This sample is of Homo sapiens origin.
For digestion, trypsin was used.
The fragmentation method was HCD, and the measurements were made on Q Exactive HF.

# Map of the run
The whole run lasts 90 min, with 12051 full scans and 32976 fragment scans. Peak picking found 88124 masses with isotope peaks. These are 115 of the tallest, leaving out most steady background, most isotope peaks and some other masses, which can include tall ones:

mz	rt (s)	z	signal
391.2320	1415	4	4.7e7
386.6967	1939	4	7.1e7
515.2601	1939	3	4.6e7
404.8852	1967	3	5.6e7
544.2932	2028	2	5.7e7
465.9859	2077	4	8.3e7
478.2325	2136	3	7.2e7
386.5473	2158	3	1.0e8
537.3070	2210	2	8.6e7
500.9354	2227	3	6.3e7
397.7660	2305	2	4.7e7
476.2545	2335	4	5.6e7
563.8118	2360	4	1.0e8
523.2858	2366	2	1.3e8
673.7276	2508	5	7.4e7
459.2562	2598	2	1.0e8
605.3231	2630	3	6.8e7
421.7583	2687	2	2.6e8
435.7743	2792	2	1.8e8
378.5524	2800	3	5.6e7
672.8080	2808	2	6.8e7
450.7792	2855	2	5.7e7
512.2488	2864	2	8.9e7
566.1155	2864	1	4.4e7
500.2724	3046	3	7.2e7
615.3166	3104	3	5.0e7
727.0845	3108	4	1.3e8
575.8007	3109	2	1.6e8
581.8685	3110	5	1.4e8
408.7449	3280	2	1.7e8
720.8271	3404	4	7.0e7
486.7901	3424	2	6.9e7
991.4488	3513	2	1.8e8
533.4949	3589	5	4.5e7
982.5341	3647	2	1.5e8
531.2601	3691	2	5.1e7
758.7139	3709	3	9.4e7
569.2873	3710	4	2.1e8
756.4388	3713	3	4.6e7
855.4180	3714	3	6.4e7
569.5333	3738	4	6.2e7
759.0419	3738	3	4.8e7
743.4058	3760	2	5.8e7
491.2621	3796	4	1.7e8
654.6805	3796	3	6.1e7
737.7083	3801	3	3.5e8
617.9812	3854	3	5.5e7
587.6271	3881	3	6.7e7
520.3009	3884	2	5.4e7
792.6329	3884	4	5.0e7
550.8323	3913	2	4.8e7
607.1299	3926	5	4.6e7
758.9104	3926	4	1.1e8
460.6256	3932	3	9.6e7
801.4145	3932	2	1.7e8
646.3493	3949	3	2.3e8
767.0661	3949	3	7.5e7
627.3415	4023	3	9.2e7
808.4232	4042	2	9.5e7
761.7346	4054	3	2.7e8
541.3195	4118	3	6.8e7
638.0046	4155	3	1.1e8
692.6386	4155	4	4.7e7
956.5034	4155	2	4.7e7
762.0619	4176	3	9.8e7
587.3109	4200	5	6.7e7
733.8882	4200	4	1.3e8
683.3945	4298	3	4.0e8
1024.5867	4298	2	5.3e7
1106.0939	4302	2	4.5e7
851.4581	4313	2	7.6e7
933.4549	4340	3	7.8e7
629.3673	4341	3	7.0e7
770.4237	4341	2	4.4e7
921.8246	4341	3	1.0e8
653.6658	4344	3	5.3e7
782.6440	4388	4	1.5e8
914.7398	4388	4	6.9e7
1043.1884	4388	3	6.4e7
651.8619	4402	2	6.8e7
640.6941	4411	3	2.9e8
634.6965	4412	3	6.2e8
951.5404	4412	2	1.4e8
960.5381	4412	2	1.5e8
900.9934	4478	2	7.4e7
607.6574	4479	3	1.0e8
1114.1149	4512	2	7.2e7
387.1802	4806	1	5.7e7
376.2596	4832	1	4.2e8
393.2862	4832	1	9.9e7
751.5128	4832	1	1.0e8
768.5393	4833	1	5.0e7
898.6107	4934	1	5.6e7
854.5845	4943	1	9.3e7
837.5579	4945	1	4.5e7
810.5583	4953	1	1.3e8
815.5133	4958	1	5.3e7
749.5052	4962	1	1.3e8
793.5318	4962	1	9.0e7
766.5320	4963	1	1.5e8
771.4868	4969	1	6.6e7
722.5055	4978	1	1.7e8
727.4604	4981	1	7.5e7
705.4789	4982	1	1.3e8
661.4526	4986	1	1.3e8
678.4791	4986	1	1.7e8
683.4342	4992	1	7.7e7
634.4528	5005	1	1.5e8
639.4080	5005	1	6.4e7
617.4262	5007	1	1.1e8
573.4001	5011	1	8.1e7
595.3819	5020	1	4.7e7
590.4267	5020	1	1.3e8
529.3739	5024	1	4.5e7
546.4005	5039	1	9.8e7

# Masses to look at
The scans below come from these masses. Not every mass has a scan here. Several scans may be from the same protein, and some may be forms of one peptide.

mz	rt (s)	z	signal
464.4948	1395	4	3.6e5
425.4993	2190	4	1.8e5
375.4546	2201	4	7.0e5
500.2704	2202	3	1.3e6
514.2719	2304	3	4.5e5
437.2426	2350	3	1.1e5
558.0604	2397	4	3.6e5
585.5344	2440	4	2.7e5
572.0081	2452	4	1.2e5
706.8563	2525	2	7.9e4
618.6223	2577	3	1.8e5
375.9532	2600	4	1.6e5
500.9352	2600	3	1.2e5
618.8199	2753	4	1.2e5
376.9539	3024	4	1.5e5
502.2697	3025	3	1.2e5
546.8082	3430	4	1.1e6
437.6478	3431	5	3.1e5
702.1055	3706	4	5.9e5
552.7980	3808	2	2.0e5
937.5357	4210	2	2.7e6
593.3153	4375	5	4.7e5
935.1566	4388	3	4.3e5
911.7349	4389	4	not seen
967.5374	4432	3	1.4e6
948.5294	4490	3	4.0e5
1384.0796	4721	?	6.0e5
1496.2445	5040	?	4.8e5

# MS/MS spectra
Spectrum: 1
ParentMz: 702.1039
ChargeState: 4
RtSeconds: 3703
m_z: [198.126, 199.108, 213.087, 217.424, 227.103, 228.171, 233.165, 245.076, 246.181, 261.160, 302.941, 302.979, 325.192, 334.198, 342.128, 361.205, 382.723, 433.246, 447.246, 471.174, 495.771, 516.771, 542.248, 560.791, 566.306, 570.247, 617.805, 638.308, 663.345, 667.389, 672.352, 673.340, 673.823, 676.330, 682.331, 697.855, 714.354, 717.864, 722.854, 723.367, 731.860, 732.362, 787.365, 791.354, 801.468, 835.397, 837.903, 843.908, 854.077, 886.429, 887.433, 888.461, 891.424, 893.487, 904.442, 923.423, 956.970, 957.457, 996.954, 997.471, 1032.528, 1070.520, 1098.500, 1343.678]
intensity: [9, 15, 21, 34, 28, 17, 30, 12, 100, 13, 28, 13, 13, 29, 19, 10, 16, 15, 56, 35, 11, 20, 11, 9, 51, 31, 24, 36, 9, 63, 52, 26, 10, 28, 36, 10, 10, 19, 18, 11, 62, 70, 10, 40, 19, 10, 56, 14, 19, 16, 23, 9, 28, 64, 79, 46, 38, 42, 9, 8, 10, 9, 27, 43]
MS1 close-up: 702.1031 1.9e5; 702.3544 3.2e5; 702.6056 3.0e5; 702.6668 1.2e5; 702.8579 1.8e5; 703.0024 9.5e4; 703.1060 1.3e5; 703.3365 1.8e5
Fragment matches: y2 246.181, y3 361.205, y5 676.330, y6 791.354, y7 904.442, y8 1032.528, y8(2+) 516.771, y9(2+) 566.306, y11 1343.678, y11(2+) 672.352, y14(2+) 843.908, y16(2+) 956.970, y16(3+) 638.308, b6 667.389, b6(2+) 334.198, b7(2+) 382.723, b8 893.487, b8(2+) 447.246, b9(2+) 495.771, b11(2+) 617.805, b12(2+) 682.331, b13(2+) 731.860, b15(2+) 837.903, b16(2+) 887.433, b22(3+) 854.077, y2-H2O 228.171, y7-H2O 886.429, y11-H2O(2+) 663.345, y14-NH3(2+) 835.397, b6-H2O(2+) 325.192, b12-NH3(2+) 673.823, b13-H2O(2+) 722.854, parent-NH3(4+) 697.855, PE-CO internal 199.108, DP internal 213.087, PE internal 227.103, ED internal 245.076, DPE internal 342.128, EPED internal 471.174, b13(2+)+i 732.362
Interpretation: GPLRKDPEPEDEVPDVKLDWEDVK
Confidence: 99%
Protein: Small ribosomal subunit protein uS5m (MRPS5, P82675)

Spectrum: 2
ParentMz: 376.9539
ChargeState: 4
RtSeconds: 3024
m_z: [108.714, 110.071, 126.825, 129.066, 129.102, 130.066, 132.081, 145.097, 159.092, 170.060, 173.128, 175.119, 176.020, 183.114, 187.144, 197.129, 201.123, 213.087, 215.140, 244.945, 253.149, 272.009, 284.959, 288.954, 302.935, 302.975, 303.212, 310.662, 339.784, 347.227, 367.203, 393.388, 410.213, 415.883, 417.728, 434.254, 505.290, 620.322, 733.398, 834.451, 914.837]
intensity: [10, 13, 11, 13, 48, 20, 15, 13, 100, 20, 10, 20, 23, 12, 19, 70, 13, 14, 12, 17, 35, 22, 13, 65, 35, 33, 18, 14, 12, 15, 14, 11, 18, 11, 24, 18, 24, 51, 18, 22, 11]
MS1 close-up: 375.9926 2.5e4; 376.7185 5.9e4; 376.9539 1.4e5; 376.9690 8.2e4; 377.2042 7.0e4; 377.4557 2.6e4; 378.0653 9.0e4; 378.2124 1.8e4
Fragment matches: y1 175.119, y2 303.212, y3 434.254, y4 505.290, y4(2+) 253.149, y5 620.322, y5(2+) 310.662, y6 733.398, y6(2+) 367.203, y7 834.451, y7(2+) 417.728, a2 215.140, W immonium 159.092
Interpretation: ELWNKTIDAMKR
Confidence: 99%
Protein: Probable ribosome biogenesis protein RLP24 (RSL24D1, Q9UHA3)

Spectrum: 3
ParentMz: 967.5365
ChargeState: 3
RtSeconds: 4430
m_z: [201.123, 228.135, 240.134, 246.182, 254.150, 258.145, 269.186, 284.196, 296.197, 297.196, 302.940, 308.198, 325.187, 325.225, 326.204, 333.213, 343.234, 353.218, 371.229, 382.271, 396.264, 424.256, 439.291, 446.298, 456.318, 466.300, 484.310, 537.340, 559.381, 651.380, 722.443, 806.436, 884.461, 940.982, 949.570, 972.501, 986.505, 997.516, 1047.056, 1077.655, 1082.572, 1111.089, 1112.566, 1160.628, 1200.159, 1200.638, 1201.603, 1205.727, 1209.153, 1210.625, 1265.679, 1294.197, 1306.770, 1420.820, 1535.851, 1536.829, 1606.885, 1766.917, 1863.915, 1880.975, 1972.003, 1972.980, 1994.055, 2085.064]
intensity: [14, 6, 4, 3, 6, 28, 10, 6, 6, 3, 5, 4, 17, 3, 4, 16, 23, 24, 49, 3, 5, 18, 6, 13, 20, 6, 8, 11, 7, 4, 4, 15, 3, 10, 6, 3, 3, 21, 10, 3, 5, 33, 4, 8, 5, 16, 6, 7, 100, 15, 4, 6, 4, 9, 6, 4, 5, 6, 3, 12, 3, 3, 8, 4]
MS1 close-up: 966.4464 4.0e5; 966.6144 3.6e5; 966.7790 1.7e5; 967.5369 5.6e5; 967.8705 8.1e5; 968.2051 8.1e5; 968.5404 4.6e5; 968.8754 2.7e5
Fragment matches: y2 246.182, y3 333.213, y4 446.298, y5 559.381, y6 722.443, y8 949.570, y9 1077.655, y11 1205.727, y12 1306.770, y13 1420.820, y14 1535.851, y15 1606.885, y16 1766.917, y17 1880.975, y17(2+) 940.982, y18 1994.055, y18(2+) 997.516, y19(2+) 1047.056, y20(2+) 1082.572, y21(2+) 1111.089, y22(2+) 1160.628, y23(2+) 1209.153, y24(2+) 1265.679, y25(2+) 1294.197, b2 201.123, b4 371.229, b5 484.310, y17-NH3 1863.915, y23-H2O(2+) 1200.159, y23-NH3(2+) 1200.638, b3-H2O 296.197, b4-H2O 353.218, b5-H2O 466.300, a4 343.234, a5 456.318, IN internal 228.135, SLG-H2O internal 240.134, PVG internal 254.150, SLG internal 258.145, LGL internal 284.196, PVGA internal 325.187, PVGAV internal 424.256, PVGAVI internal 537.340
Interpretation: ISLGLPVGAVINC[Carbamidomethyl]ADNTGAKNLYIISVK
Confidence: 99%
Protein: Large ribosomal subunit protein uL14 (RPL23, P62829)

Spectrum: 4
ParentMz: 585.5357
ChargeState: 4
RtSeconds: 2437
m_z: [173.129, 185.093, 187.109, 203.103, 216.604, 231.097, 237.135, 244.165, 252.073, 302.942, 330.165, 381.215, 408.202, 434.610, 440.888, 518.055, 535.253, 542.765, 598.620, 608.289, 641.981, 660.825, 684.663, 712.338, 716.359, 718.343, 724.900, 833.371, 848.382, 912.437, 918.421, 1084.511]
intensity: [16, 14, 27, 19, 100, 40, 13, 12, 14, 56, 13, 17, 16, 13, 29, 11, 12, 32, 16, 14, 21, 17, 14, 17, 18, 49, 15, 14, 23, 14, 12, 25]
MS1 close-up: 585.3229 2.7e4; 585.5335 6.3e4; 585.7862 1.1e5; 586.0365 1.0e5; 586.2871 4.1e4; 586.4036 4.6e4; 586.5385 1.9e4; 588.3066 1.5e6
Fragment matches: y3 381.215, y10 1084.511, y10(2+) 542.765, y12(2+) 660.825, y12(3+) 440.888, y13(2+) 718.343, y15(2+) 848.382, y16(2+) 912.437, y18(3+) 684.663, b2 187.109, VTE internal 330.165
Interpretation: SVTEVKEMDVHTGSNSEKFSK
Confidence: 90%
Protein: RE1-silencing transcription factor (REST, Q13127)

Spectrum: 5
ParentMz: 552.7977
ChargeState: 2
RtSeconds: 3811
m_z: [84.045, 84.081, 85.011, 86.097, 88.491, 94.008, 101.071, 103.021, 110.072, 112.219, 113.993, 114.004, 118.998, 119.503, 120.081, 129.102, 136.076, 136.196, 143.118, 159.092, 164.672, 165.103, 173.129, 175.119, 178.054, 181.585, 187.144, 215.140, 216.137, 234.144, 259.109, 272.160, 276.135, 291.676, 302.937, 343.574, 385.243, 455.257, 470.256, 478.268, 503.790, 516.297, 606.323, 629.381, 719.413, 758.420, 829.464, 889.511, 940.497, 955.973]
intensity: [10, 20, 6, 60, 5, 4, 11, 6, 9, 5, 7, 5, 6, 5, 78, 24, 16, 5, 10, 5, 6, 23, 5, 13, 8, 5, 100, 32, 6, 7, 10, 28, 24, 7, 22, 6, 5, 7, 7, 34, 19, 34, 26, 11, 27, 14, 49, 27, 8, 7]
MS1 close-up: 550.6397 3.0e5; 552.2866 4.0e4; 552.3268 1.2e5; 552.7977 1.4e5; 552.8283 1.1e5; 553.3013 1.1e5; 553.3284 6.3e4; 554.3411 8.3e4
Fragment matches: y1 175.119, y4 516.297, y5 629.381, y6 758.420, y7 829.464, b2 276.135, y8-NH3 940.497, y8-H2O(2+) 470.256, b2-NH3 259.109, E-H2O immonium 84.045, L/I immonium 86.097, Q immonium 101.071, F immonium 120.081
Interpretation: FQAEIPLMR
Confidence: 99%
Protein: Mitotic deacetylase-associated SANT domain protein (MIDEAS, Q6PJG2)

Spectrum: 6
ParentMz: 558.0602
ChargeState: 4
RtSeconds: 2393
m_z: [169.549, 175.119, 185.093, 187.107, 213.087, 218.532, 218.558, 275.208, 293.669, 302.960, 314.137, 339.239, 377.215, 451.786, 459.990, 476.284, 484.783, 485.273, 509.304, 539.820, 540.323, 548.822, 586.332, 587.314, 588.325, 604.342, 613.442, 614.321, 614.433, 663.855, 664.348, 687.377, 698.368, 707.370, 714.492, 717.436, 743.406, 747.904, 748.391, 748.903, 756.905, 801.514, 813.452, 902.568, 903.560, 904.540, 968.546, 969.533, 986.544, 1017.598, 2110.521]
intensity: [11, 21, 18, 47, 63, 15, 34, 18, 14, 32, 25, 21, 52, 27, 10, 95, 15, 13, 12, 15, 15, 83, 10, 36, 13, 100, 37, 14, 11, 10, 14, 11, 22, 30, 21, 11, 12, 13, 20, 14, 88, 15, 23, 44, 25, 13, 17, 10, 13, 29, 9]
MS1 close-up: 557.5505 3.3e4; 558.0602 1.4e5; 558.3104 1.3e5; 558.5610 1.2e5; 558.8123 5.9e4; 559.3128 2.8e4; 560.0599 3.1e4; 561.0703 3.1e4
Fragment matches: y1 175.119, y3 377.215, y4 476.284, y5 604.342, b11(2+) 614.321, b12(2+) 663.855, b13(2+) 707.370, b14(2+) 756.905, b15(2+) 813.452, y5-H2O 586.332, y5-NH3 587.314, y5-H2O(2+) 293.669, b13-H2O(2+) 698.368, b14-H2O(2+) 747.904, b14-NH3(2+) 748.391, a2 187.107, PS internal 185.093
Interpretation: DVSKEKKPSNNVSVIQVTTR
Confidence: 90%
Protein: RE1-silencing transcription factor (REST, Q13127)

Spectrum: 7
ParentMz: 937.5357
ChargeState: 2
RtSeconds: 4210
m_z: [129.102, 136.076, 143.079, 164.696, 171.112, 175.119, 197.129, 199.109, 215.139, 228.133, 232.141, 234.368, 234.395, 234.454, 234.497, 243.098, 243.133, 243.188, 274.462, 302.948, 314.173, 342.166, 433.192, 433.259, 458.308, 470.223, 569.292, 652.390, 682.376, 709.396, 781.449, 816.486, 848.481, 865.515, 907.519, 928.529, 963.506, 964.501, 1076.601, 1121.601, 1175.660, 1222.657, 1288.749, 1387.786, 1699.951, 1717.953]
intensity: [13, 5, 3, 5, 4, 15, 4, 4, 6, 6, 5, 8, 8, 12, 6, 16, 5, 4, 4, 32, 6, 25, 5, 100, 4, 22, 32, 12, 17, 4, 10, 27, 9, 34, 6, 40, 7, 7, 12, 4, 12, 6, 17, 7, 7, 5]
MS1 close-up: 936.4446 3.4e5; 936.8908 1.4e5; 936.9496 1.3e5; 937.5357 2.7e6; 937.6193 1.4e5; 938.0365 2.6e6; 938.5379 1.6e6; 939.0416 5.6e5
Fragment matches: y1 175.119, y2 232.141, y4 458.308, y6 652.390, y8 865.515, y8(2+) 433.259, y15(2+) 816.486, b2 243.098, b3 342.166, b4 470.223, b5 569.292, b6 682.376, b7 781.449, b16 1699.951, y8-NH3 848.481, y9-NH3 963.506, y10-NH3 1076.601, y11-NH3 1175.660, y12-NH3 1288.749, a3 314.173, parent-H2O(2+) 928.529, LG internal 171.112, VQ internal 228.133, y9-NH3+i 964.501
Interpretation: [Acetyl]-AEVQVLVLDGRGHLLGR
Confidence: 99%
Protein: Large ribosomal subunit protein uL13 (RPL13A, P40429)

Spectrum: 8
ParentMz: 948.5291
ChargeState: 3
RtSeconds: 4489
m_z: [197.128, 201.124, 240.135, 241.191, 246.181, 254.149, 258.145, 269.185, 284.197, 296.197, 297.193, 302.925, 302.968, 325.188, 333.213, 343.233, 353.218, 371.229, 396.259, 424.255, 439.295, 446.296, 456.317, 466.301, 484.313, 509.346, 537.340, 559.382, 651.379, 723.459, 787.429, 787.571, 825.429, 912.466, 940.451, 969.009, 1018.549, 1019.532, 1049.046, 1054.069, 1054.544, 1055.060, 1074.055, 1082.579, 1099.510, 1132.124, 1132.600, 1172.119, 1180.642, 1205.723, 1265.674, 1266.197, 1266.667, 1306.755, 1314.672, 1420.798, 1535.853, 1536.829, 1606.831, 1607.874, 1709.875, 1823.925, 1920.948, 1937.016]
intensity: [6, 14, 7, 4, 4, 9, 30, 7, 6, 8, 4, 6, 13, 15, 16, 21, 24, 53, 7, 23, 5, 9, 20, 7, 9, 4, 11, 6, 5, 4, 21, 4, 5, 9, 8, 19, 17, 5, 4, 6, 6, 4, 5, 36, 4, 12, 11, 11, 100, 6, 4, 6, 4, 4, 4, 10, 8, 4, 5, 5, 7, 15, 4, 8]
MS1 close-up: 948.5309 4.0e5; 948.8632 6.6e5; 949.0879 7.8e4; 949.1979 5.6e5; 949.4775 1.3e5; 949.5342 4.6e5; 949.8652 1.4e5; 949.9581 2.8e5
Against scan 3, this peptide measures about 57.02 Da lighter. The peaks in common include that scan's y2, y3, y4, y5, y11, y12, y13 and y14. Moved by the same mass, divided by the ion's charge: scan 3's y16 to 1709.875, y17 to 1823.925, y17(2+) to 912.466, y18 to 1937.016, y18(2+) to 969.009.
Fragment matches: y2 246.181, y3 333.213, y4 446.296, y5 559.382, y11 1205.723, y12 1306.755, y13 1420.798, y14 1535.853, y16 1709.875, y17 1823.925, y17(2+) 912.466, y18 1937.016, y18(2+) 969.009, y19(2+) 1018.549, y20(2+) 1054.069, y21(2+) 1082.579, y22(2+) 1132.124, y23(2+) 1180.642, y25(2+) 1265.674, b2 201.124, b4 371.229, b5 484.313, y21-NH3(2+) 1074.055, y23-NH3(2+) 1172.119, b3-H2O 296.197, b4-H2O 353.218, b5-H2O 466.301, a4 343.233, a5 456.317, PV internal 197.128, SLG-H2O internal 240.135, PVG internal 254.149, SLG internal 258.145, LGL internal 284.197, PVGA internal 325.188, PVGAV internal 424.255, PVGAVI internal 537.340
Interpretation: ISLGLPVGAVINCADNTGAKNLYIISVK
Confidence: 99%
Protein: Large ribosomal subunit protein uL14 (RPL23, P62829)

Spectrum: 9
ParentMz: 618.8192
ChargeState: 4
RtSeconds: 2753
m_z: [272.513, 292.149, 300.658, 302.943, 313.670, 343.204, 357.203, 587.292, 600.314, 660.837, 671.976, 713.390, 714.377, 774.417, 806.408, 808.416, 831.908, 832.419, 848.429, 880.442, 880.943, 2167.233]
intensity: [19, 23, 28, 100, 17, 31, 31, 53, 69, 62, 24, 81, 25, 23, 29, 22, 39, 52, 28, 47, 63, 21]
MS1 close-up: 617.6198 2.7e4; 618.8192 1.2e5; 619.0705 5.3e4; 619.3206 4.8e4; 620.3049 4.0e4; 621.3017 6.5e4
Fragment matches: y7 848.429, y11(2+) 660.837, y14(2+) 831.908, y15(2+) 880.442, y15(3+) 587.292, b5 600.314, b5(2+) 300.658, b6 713.390, b6(2+) 357.203, b5-NH3(2+) 292.149, y15(2+)+i 880.943
Interpretation: KREADLPDNITNEKTEIEQTK
Confidence: 90%
Protein: RE1-silencing transcription factor (REST, Q13127)

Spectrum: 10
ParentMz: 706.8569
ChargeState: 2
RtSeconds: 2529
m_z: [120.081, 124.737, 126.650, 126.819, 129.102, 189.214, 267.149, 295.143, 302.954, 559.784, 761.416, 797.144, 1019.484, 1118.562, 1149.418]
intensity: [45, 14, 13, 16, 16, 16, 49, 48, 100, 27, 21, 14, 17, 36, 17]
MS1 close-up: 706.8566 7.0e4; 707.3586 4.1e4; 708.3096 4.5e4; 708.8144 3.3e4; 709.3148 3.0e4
Fragment matches: y7 761.416, y9 1019.484, y10 1118.562, y10(2+) 559.784, b2 295.143, y1-H2O 129.102, a2 267.149, F immonium 120.081
Interpretation: FFVEESAEKQAK
Confidence: 90%
Protein: RE1-silencing transcription factor (REST, Q13127)

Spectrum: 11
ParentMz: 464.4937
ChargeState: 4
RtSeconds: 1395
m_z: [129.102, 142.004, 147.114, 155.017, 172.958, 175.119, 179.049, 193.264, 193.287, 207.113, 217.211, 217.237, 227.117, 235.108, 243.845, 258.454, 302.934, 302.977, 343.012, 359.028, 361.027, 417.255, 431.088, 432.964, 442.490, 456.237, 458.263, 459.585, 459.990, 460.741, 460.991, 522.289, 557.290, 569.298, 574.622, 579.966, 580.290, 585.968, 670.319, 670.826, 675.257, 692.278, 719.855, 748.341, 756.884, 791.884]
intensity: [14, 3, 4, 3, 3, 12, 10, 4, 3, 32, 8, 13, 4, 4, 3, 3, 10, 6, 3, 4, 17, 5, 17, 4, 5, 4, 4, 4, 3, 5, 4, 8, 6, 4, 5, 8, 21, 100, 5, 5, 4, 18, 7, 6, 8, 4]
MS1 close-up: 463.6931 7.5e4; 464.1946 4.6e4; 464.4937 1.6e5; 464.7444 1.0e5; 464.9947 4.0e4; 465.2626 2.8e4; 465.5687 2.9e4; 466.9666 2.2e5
Fragment matches: y1 175.119, y3 417.255, y7(2+) 458.263, y8(2+) 522.289, y12(2+) 756.884, y14(3+) 585.968, b5 569.298, b12(2+) 719.855, parent-H2O(4+) 459.990
Interpretation: VSRPENEQLRNDNKR
Confidence: 99%
Protein: Protein LSM14 homolog A (LSM14A, Q8ND56)

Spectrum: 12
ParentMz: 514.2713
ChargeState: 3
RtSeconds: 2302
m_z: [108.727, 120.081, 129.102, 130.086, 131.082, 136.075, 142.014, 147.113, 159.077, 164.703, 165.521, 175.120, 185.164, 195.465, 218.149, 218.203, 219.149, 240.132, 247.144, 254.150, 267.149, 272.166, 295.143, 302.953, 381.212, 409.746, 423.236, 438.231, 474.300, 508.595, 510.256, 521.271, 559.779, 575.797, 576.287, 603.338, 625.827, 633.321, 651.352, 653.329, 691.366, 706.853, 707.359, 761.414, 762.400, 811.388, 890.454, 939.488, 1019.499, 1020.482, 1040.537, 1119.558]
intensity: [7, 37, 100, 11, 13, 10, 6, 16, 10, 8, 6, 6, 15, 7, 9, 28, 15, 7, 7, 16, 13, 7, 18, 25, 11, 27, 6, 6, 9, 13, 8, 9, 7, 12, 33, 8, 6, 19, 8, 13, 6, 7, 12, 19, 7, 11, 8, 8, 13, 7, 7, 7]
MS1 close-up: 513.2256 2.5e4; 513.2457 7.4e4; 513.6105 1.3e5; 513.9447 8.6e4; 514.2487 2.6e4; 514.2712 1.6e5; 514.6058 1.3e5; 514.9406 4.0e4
Compared with scan 10, this peptide measures about 128.09 Da heavier. Shared peaks include that scan's y7, y9 and y10(2+). Shifted by that mass: that scan's b2 to 423.236 (b3 here).
Fragment matches: y1 147.113, y2 218.149, y4 474.300, y5 603.338, y7 761.414, y7(2+) 381.212, y8 890.454, y9 1019.499, y9(2+) 510.256, y10(2+) 559.779, y11(2+) 633.321, y12(2+) 706.853, b3 423.236, b5 651.352, y1-H2O 129.102, y1-NH3 130.086, b11-H2O(2+) 653.329, parent-NH3(3+) 508.595, F immonium 120.081, y12(2+)+i 707.359
Interpretation: KFFVEESAEKQAK
Confidence: 99%
Protein: RE1-silencing transcription factor (REST, Q13127)

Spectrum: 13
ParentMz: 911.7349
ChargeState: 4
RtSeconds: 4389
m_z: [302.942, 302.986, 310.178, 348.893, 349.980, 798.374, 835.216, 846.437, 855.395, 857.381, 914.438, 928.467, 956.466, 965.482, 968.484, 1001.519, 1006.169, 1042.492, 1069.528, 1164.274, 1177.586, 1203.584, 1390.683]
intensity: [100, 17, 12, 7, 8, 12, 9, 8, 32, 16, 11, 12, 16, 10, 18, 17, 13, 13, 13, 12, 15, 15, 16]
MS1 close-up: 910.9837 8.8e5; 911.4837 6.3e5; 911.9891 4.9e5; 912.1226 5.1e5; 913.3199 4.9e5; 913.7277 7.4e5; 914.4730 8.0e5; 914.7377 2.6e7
Fragment matches: none made
Interpretation: unassigned

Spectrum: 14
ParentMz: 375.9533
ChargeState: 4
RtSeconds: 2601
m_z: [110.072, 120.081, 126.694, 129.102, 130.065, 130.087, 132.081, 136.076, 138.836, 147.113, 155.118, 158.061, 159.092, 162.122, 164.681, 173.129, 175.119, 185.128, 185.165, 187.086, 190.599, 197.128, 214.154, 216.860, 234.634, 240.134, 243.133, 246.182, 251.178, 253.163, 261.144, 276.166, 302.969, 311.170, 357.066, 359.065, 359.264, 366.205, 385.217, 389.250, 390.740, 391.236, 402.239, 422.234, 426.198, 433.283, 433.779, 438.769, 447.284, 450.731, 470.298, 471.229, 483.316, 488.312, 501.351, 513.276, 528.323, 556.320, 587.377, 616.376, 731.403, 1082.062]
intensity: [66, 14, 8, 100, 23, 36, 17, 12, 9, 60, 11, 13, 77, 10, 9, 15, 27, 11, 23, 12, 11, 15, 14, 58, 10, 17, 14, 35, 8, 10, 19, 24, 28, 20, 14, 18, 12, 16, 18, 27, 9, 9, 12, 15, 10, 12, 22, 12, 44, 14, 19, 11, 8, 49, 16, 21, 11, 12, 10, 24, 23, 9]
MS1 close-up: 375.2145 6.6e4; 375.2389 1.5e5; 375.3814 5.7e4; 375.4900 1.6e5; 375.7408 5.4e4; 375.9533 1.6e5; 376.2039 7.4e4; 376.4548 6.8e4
Fragment matches: y1 147.113, y4 501.351, y4(2+) 251.178, y5 616.376, y6 731.403, y6(2+) 366.205, b3 385.217, b4 513.276, y1-H2O 129.102, y1-NH3 130.087, y7-NH3(2+) 450.731, b2-NH3 253.163, RDQA internal 471.229, W immonium 159.092
Interpretation: IRDQAWDDVVRK
Confidence: 98%
Protein: U3 small nucleolar ribonucleoprotein protein MPP10 (MPHOSPH10, O00566)

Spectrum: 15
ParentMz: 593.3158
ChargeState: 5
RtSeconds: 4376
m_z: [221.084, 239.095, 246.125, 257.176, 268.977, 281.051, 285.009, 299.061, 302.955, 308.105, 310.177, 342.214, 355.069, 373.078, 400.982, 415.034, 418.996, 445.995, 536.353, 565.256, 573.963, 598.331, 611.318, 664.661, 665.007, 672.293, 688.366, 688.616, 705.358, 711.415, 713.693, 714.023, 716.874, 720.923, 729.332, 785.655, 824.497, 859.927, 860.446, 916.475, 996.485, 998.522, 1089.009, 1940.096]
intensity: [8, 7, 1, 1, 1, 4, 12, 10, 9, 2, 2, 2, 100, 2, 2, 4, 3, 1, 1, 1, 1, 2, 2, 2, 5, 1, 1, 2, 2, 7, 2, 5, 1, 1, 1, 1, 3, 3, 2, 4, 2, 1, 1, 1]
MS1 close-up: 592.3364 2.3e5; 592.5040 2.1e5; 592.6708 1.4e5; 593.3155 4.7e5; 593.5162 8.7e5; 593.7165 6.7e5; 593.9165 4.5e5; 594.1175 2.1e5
Fragment matches: y2 310.177, y4 536.353, y14(2+) 859.927, y15(2+) 916.475, y15(3+) 611.318, y16(2+) 996.485, y16(3+) 664.661, y17(3+) 713.693, b5 598.331, b6 711.415, b7 824.497, y17(3+)+i 714.023
Interpretation: VNLRDLIFC[Carbamidomethyl]LENERETSHSLLLYK
Confidence: 90%
Protein: Transcription initiation factor TFIID subunit 4 (TAF4, O00268)

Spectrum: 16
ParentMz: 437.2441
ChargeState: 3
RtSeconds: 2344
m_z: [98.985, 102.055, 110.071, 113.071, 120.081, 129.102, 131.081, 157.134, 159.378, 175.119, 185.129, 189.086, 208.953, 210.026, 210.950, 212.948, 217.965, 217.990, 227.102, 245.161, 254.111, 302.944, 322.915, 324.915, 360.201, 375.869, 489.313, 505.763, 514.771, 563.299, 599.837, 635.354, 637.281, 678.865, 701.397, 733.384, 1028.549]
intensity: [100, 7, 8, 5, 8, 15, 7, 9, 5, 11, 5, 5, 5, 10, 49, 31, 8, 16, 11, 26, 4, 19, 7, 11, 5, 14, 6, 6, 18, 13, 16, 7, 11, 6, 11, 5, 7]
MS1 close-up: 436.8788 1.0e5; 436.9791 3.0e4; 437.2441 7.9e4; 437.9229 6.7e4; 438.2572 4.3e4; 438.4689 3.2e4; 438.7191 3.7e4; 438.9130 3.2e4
Fragment matches: y1 175.119, y4 489.313, y4(2+) 245.161, y6 701.397, y9 1028.549, y9(2+) 514.771, y10(2+) 563.299, y10(3+) 375.869, b2 185.129, y9-H2O(2+) 505.763, a2 157.134, PPETPD internal 637.281, E immonium 102.055
Interpretation: IAPPETPDSKVR
Confidence: 90%
Protein: Insulin-like growth factor 2 mRNA-binding protein 1 (IGF2BP1, Q9NZI8)

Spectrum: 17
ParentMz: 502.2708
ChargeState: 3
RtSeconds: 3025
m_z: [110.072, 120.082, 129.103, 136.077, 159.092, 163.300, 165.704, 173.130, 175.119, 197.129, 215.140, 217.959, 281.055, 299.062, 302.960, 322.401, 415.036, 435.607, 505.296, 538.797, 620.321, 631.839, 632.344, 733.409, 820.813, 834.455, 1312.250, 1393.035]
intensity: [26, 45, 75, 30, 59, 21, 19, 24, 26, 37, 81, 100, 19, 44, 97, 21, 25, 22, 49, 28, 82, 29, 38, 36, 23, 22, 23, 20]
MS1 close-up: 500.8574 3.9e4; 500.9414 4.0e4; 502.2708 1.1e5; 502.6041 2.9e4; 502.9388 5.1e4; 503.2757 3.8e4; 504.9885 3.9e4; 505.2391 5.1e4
Same neutral mass as scan 2, at another charge and at about the same time. Shared peaks include that scan's y1, y4, y5, y6 and y7.
Fragment matches: y1 175.119, y4 505.296, y5 620.321, y6 733.409, y7 834.455, y9(2+) 538.797, y10(2+) 631.839, a2 215.140, W immonium 159.092, y10(2+)+i 632.344
Interpretation: ELWNKTIDAMKR
Confidence: 99%
Protein: Probable ribosome biogenesis protein RLP24 (RSL24D1, Q9UHA3)

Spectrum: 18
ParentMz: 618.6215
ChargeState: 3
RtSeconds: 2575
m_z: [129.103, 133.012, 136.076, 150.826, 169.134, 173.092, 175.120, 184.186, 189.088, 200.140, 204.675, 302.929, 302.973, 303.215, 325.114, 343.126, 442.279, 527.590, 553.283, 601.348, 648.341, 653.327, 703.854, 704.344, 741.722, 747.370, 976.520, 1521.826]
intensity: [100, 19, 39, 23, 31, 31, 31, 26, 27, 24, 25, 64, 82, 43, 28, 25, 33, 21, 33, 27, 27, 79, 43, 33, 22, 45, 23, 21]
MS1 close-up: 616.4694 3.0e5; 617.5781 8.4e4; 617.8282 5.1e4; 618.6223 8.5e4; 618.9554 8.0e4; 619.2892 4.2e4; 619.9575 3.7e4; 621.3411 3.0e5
Fragment matches: y1 175.120, y4 442.279, y9 976.520, y10(2+) 553.283, y12(2+) 653.327, y13(2+) 703.854, y14(2+) 747.370, y15(3+) 527.590, b4-H2O 343.126, a2 189.088
Interpretation: ESGSSTAEEGDFSKGPIR
Confidence: 90%
Protein: RE1-silencing transcription factor (REST, Q13127)

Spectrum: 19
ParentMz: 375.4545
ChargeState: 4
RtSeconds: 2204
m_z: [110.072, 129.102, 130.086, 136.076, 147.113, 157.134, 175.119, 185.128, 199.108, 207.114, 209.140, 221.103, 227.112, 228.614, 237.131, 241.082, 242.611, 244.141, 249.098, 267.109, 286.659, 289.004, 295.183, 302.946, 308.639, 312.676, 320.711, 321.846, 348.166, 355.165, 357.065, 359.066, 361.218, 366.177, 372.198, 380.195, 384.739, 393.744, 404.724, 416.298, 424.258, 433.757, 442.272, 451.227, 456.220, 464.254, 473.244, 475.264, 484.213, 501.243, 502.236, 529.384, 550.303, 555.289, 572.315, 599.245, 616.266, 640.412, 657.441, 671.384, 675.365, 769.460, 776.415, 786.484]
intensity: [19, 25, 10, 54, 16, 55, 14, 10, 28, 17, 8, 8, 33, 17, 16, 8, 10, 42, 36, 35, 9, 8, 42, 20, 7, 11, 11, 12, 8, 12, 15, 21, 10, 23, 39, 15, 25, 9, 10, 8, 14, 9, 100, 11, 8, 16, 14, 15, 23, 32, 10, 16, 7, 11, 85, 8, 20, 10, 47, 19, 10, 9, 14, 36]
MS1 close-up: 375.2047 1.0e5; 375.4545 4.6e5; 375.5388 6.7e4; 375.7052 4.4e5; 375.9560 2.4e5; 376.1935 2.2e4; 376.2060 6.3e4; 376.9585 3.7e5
Fragment matches: y1 147.113, y3 416.298, y4 529.384, y5 657.441, y6 786.484, y6(2+) 393.744, y7(2+) 442.272, y7(3+) 295.183, b2 244.141, b3 372.198, b4 501.243, b5 616.266, b5(2+) 308.639, y1-H2O 129.102, y1-NH3 130.086, y5-NH3 640.412, y5-NH3(2+) 320.711, y6-NH3 769.460, y6-H2O(2+) 384.739, y7-NH3(2+) 433.757, b2-NH3 227.112, b4-NH3 484.213, b4-NH3(2+) 242.611, b5-NH3 599.245, a4 473.244
Interpretation: SRQEDPEQLRLK
Confidence: 99%
Protein: Transcription initiation factor TFIID subunit 4 (TAF4, O00268)

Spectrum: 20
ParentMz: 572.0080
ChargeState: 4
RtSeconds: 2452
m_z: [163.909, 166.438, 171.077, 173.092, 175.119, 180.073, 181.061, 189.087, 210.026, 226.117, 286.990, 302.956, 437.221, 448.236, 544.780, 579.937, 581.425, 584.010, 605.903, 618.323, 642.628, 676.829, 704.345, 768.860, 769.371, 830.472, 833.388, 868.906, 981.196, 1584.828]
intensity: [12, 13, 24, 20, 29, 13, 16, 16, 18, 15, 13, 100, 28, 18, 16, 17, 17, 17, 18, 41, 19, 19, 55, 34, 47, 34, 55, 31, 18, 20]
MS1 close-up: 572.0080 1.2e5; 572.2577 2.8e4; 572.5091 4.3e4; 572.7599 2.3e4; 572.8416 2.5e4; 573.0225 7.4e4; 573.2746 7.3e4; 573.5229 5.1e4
Relative to scan 18, this peptide measures about 431.16 Da heavier. Recurring here: scan 18's y1. Moved by the same mass, divided by the ion's charge: scan 18's y10(2+) to 768.860 (y13(2+) here), y12(2+) to 868.906 (y15(2+) here).
Fragment matches: y1 175.119, y7(2+) 437.221, y9(2+) 544.780, y10(2+) 618.323, y12(2+) 704.345, y13(2+) 768.860, y14(2+) 833.388, y15(2+) 868.906, a2 189.087
Interpretation: ESGSSTAEEGDFSKGPIRC[Carbamidomethyl]DR
Confidence: 90%
Protein: RE1-silencing transcription factor (REST, Q13127)

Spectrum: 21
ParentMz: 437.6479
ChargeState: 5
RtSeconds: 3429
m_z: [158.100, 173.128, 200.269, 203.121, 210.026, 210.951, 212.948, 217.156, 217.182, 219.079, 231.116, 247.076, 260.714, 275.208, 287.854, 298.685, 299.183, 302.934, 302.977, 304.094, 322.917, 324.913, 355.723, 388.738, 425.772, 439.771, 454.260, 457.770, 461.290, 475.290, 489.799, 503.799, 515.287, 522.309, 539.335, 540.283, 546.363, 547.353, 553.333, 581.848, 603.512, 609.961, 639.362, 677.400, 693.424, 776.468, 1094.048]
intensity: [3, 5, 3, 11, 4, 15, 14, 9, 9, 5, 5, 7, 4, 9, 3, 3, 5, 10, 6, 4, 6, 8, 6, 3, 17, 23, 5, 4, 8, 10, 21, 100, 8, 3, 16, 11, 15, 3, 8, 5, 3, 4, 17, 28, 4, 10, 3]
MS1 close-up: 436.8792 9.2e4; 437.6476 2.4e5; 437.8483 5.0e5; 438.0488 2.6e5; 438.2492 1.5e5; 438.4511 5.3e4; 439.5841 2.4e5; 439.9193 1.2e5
Fragment matches: y2 275.208, y5 546.363, y6 677.400, y7 776.468, y7(2+) 388.738, y8(2+) 454.260, y10(2+) 540.283, b5(2+) 299.183, b6(2+) 355.723, b8(2+) 439.771, b9(2+) 475.290, b10(2+) 503.799, b11(2+) 553.333, b12(2+) 581.848, b13(2+) 639.362, b6-NH3 693.424, MV-CO internal 203.121, DM-CO internal 219.079, MV internal 231.116, DM internal 247.076, GDM internal 304.094
Interpretation: GRLNRLPAAGVGDMVMATVKK
Confidence: 99%
Protein: Large ribosomal subunit protein uL14 (RPL23, P62829)

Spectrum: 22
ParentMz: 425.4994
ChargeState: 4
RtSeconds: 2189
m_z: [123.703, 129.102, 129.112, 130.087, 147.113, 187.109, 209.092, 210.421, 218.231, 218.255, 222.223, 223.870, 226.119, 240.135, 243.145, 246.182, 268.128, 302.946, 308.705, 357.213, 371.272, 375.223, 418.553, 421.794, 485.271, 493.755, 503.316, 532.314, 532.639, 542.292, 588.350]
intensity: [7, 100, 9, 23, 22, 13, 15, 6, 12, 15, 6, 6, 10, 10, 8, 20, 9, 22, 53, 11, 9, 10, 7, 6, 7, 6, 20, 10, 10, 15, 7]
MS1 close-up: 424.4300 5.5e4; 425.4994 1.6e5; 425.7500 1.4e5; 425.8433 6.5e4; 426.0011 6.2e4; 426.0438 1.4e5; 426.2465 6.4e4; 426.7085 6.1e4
Fragment matches: y1 147.113, y2 246.182, y3 375.223, y4 503.316, y5(2+) 308.705, b2 243.145, b4 485.271, b9(2+) 542.292, y1-H2O 129.102, y1-NH3 130.087, y3-H2O 357.213, b2-NH3 226.119
Interpretation: NKELQKVQDIKEVK
Confidence: 99%
Protein: Probable ribosome biogenesis protein RLP24 (RSL24D1, Q9UHA3)

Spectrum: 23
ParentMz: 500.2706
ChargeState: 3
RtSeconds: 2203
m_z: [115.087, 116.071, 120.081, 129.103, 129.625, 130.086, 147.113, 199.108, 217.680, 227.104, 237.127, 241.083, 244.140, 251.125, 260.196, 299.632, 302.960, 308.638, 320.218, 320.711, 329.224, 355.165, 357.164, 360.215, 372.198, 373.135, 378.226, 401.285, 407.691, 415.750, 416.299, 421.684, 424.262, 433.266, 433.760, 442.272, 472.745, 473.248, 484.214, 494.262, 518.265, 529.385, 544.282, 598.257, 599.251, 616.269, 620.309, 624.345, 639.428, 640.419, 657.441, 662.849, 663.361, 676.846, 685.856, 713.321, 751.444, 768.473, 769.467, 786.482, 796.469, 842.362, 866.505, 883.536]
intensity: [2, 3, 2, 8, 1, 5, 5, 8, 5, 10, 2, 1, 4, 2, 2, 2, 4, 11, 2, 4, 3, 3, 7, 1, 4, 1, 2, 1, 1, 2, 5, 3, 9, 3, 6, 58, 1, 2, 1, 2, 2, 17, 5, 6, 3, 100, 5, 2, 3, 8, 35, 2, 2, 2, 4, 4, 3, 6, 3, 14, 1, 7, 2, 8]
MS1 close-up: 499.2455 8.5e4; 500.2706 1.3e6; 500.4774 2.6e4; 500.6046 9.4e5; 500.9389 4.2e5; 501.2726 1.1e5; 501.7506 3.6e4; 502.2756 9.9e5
Same neutral mass as scan 19, in a different charge state and at about the same time. The peaks in common include that scan's b5, b5(2+), y1, y3, y4, y5, y6 and y7(2+).
Fragment matches: y1 147.113, y2 260.196, y3 416.299, y4 529.385, y5 657.441, y5(2+) 329.224, y6 786.482, y7 883.536, y7(2+) 442.272, b2 244.140, b3 372.198, b4(2+) 251.125, b5 616.269, b5(2+) 308.638, b6 713.321, b6(2+) 357.164, b7 842.362, b7(2+) 421.684, b10(2+) 620.309, b11(2+) 676.846, y1-H2O 129.103, y1-NH3 130.086, y5-NH3 640.419, y5-NH3(2+) 320.711, y6-H2O 768.473, y7-NH3 866.505, y7-H2O(2+) 433.266, y7-NH3(2+) 433.760, b4-NH3 484.214, b5-H2O 598.257, b5-H2O(2+) 299.632, parent-H2O(3+) 494.262, PE-CO internal 199.108, PE internal 227.104, QED internal 373.135, PEQLR internal 624.345
Interpretation: SRQEDPEQLRLK
Confidence: 99%
Protein: Transcription initiation factor TFIID subunit 4 (TAF4, O00268)

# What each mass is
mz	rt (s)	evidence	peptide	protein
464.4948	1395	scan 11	VSRPENEQLRNDNKR	LSM14A
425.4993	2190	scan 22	NKELQKVQDIKEVK	RSL24D1
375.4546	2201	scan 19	SRQEDPEQLRLK	TAF4
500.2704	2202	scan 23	SRQEDPEQLRLK	TAF4
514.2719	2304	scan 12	KFFVEESAEKQAK	REST
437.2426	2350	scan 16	IAPPETPDSKVR	IGF2BP1
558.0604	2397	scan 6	DVSKEKKPSNNVSVIQVTTR	REST
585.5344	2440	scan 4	SVTEVKEMDVHTGSNSEKFSK	REST
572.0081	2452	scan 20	ESGSSTAEEGDFSKGPIRC[Carbamidomethyl]DR	REST
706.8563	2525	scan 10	FFVEESAEKQAK	REST
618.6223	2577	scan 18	ESGSSTAEEGDFSKGPIR	REST
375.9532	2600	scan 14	IRDQAWDDVVRK	MPHOSPH10
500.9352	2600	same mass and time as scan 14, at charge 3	IRDQAWDDVVRK	MPHOSPH10
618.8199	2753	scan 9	KREADLPDNITNEKTEIEQTK	REST
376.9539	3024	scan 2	ELWNKTIDAMKR	RSL24D1
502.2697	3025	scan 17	ELWNKTIDAMKR	RSL24D1
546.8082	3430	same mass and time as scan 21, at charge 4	GRLNRLPAAGVGDMVMATVKK	RPL23
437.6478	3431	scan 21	GRLNRLPAAGVGDMVMATVKK	RPL23
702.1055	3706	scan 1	GPLRKDPEPEDEVPDVKLDWEDVK	MRPS5
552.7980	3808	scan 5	FQAEIPLMR	MIDEAS
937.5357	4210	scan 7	[Acetyl]-AEVQVLVLDGRGHLLGR	RPL13A
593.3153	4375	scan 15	VNLRDLIFC[Carbamidomethyl]LENERETSHSLLLYK	TAF4
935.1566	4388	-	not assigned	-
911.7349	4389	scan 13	not assigned	-
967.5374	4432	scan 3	ISLGLPVGAVINC[Carbamidomethyl]ADNTGAKNLYIISVK	RPL23
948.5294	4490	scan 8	ISLGLPVGAVINCADNTGAKNLYIISVK	RPL23
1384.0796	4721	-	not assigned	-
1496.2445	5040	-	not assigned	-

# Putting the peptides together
- Scans 2, 17 and 22: 2 peptides of Probable ribosome biogenesis protein RLP24 (RSL24D1, Q9UHA3). These scans cover residues 84-95 and 115-128 of its 163 residues.
- Scans 3, 8 and 21: 2 peptides of Large ribosomal subunit protein uL14 (RPL23, P62829). These scans cover residues 16-43 and 47-67 of its 140 residues.
- Scans 4, 6, 9, 10, 12, 18 and 20: 7 peptides of RE1-silencing transcription factor (REST, Q13127). These scans cover residues 185-197, 200-220, 432-452, 472-491 and 495-515 of its 1097 residues.
- Scans 15, 19 and 23: 2 peptides of Transcription initiation factor TFIID subunit 4 (TAF4, O00268). These scans cover residues 974-985 and 1058-1081 of its 1085 residues.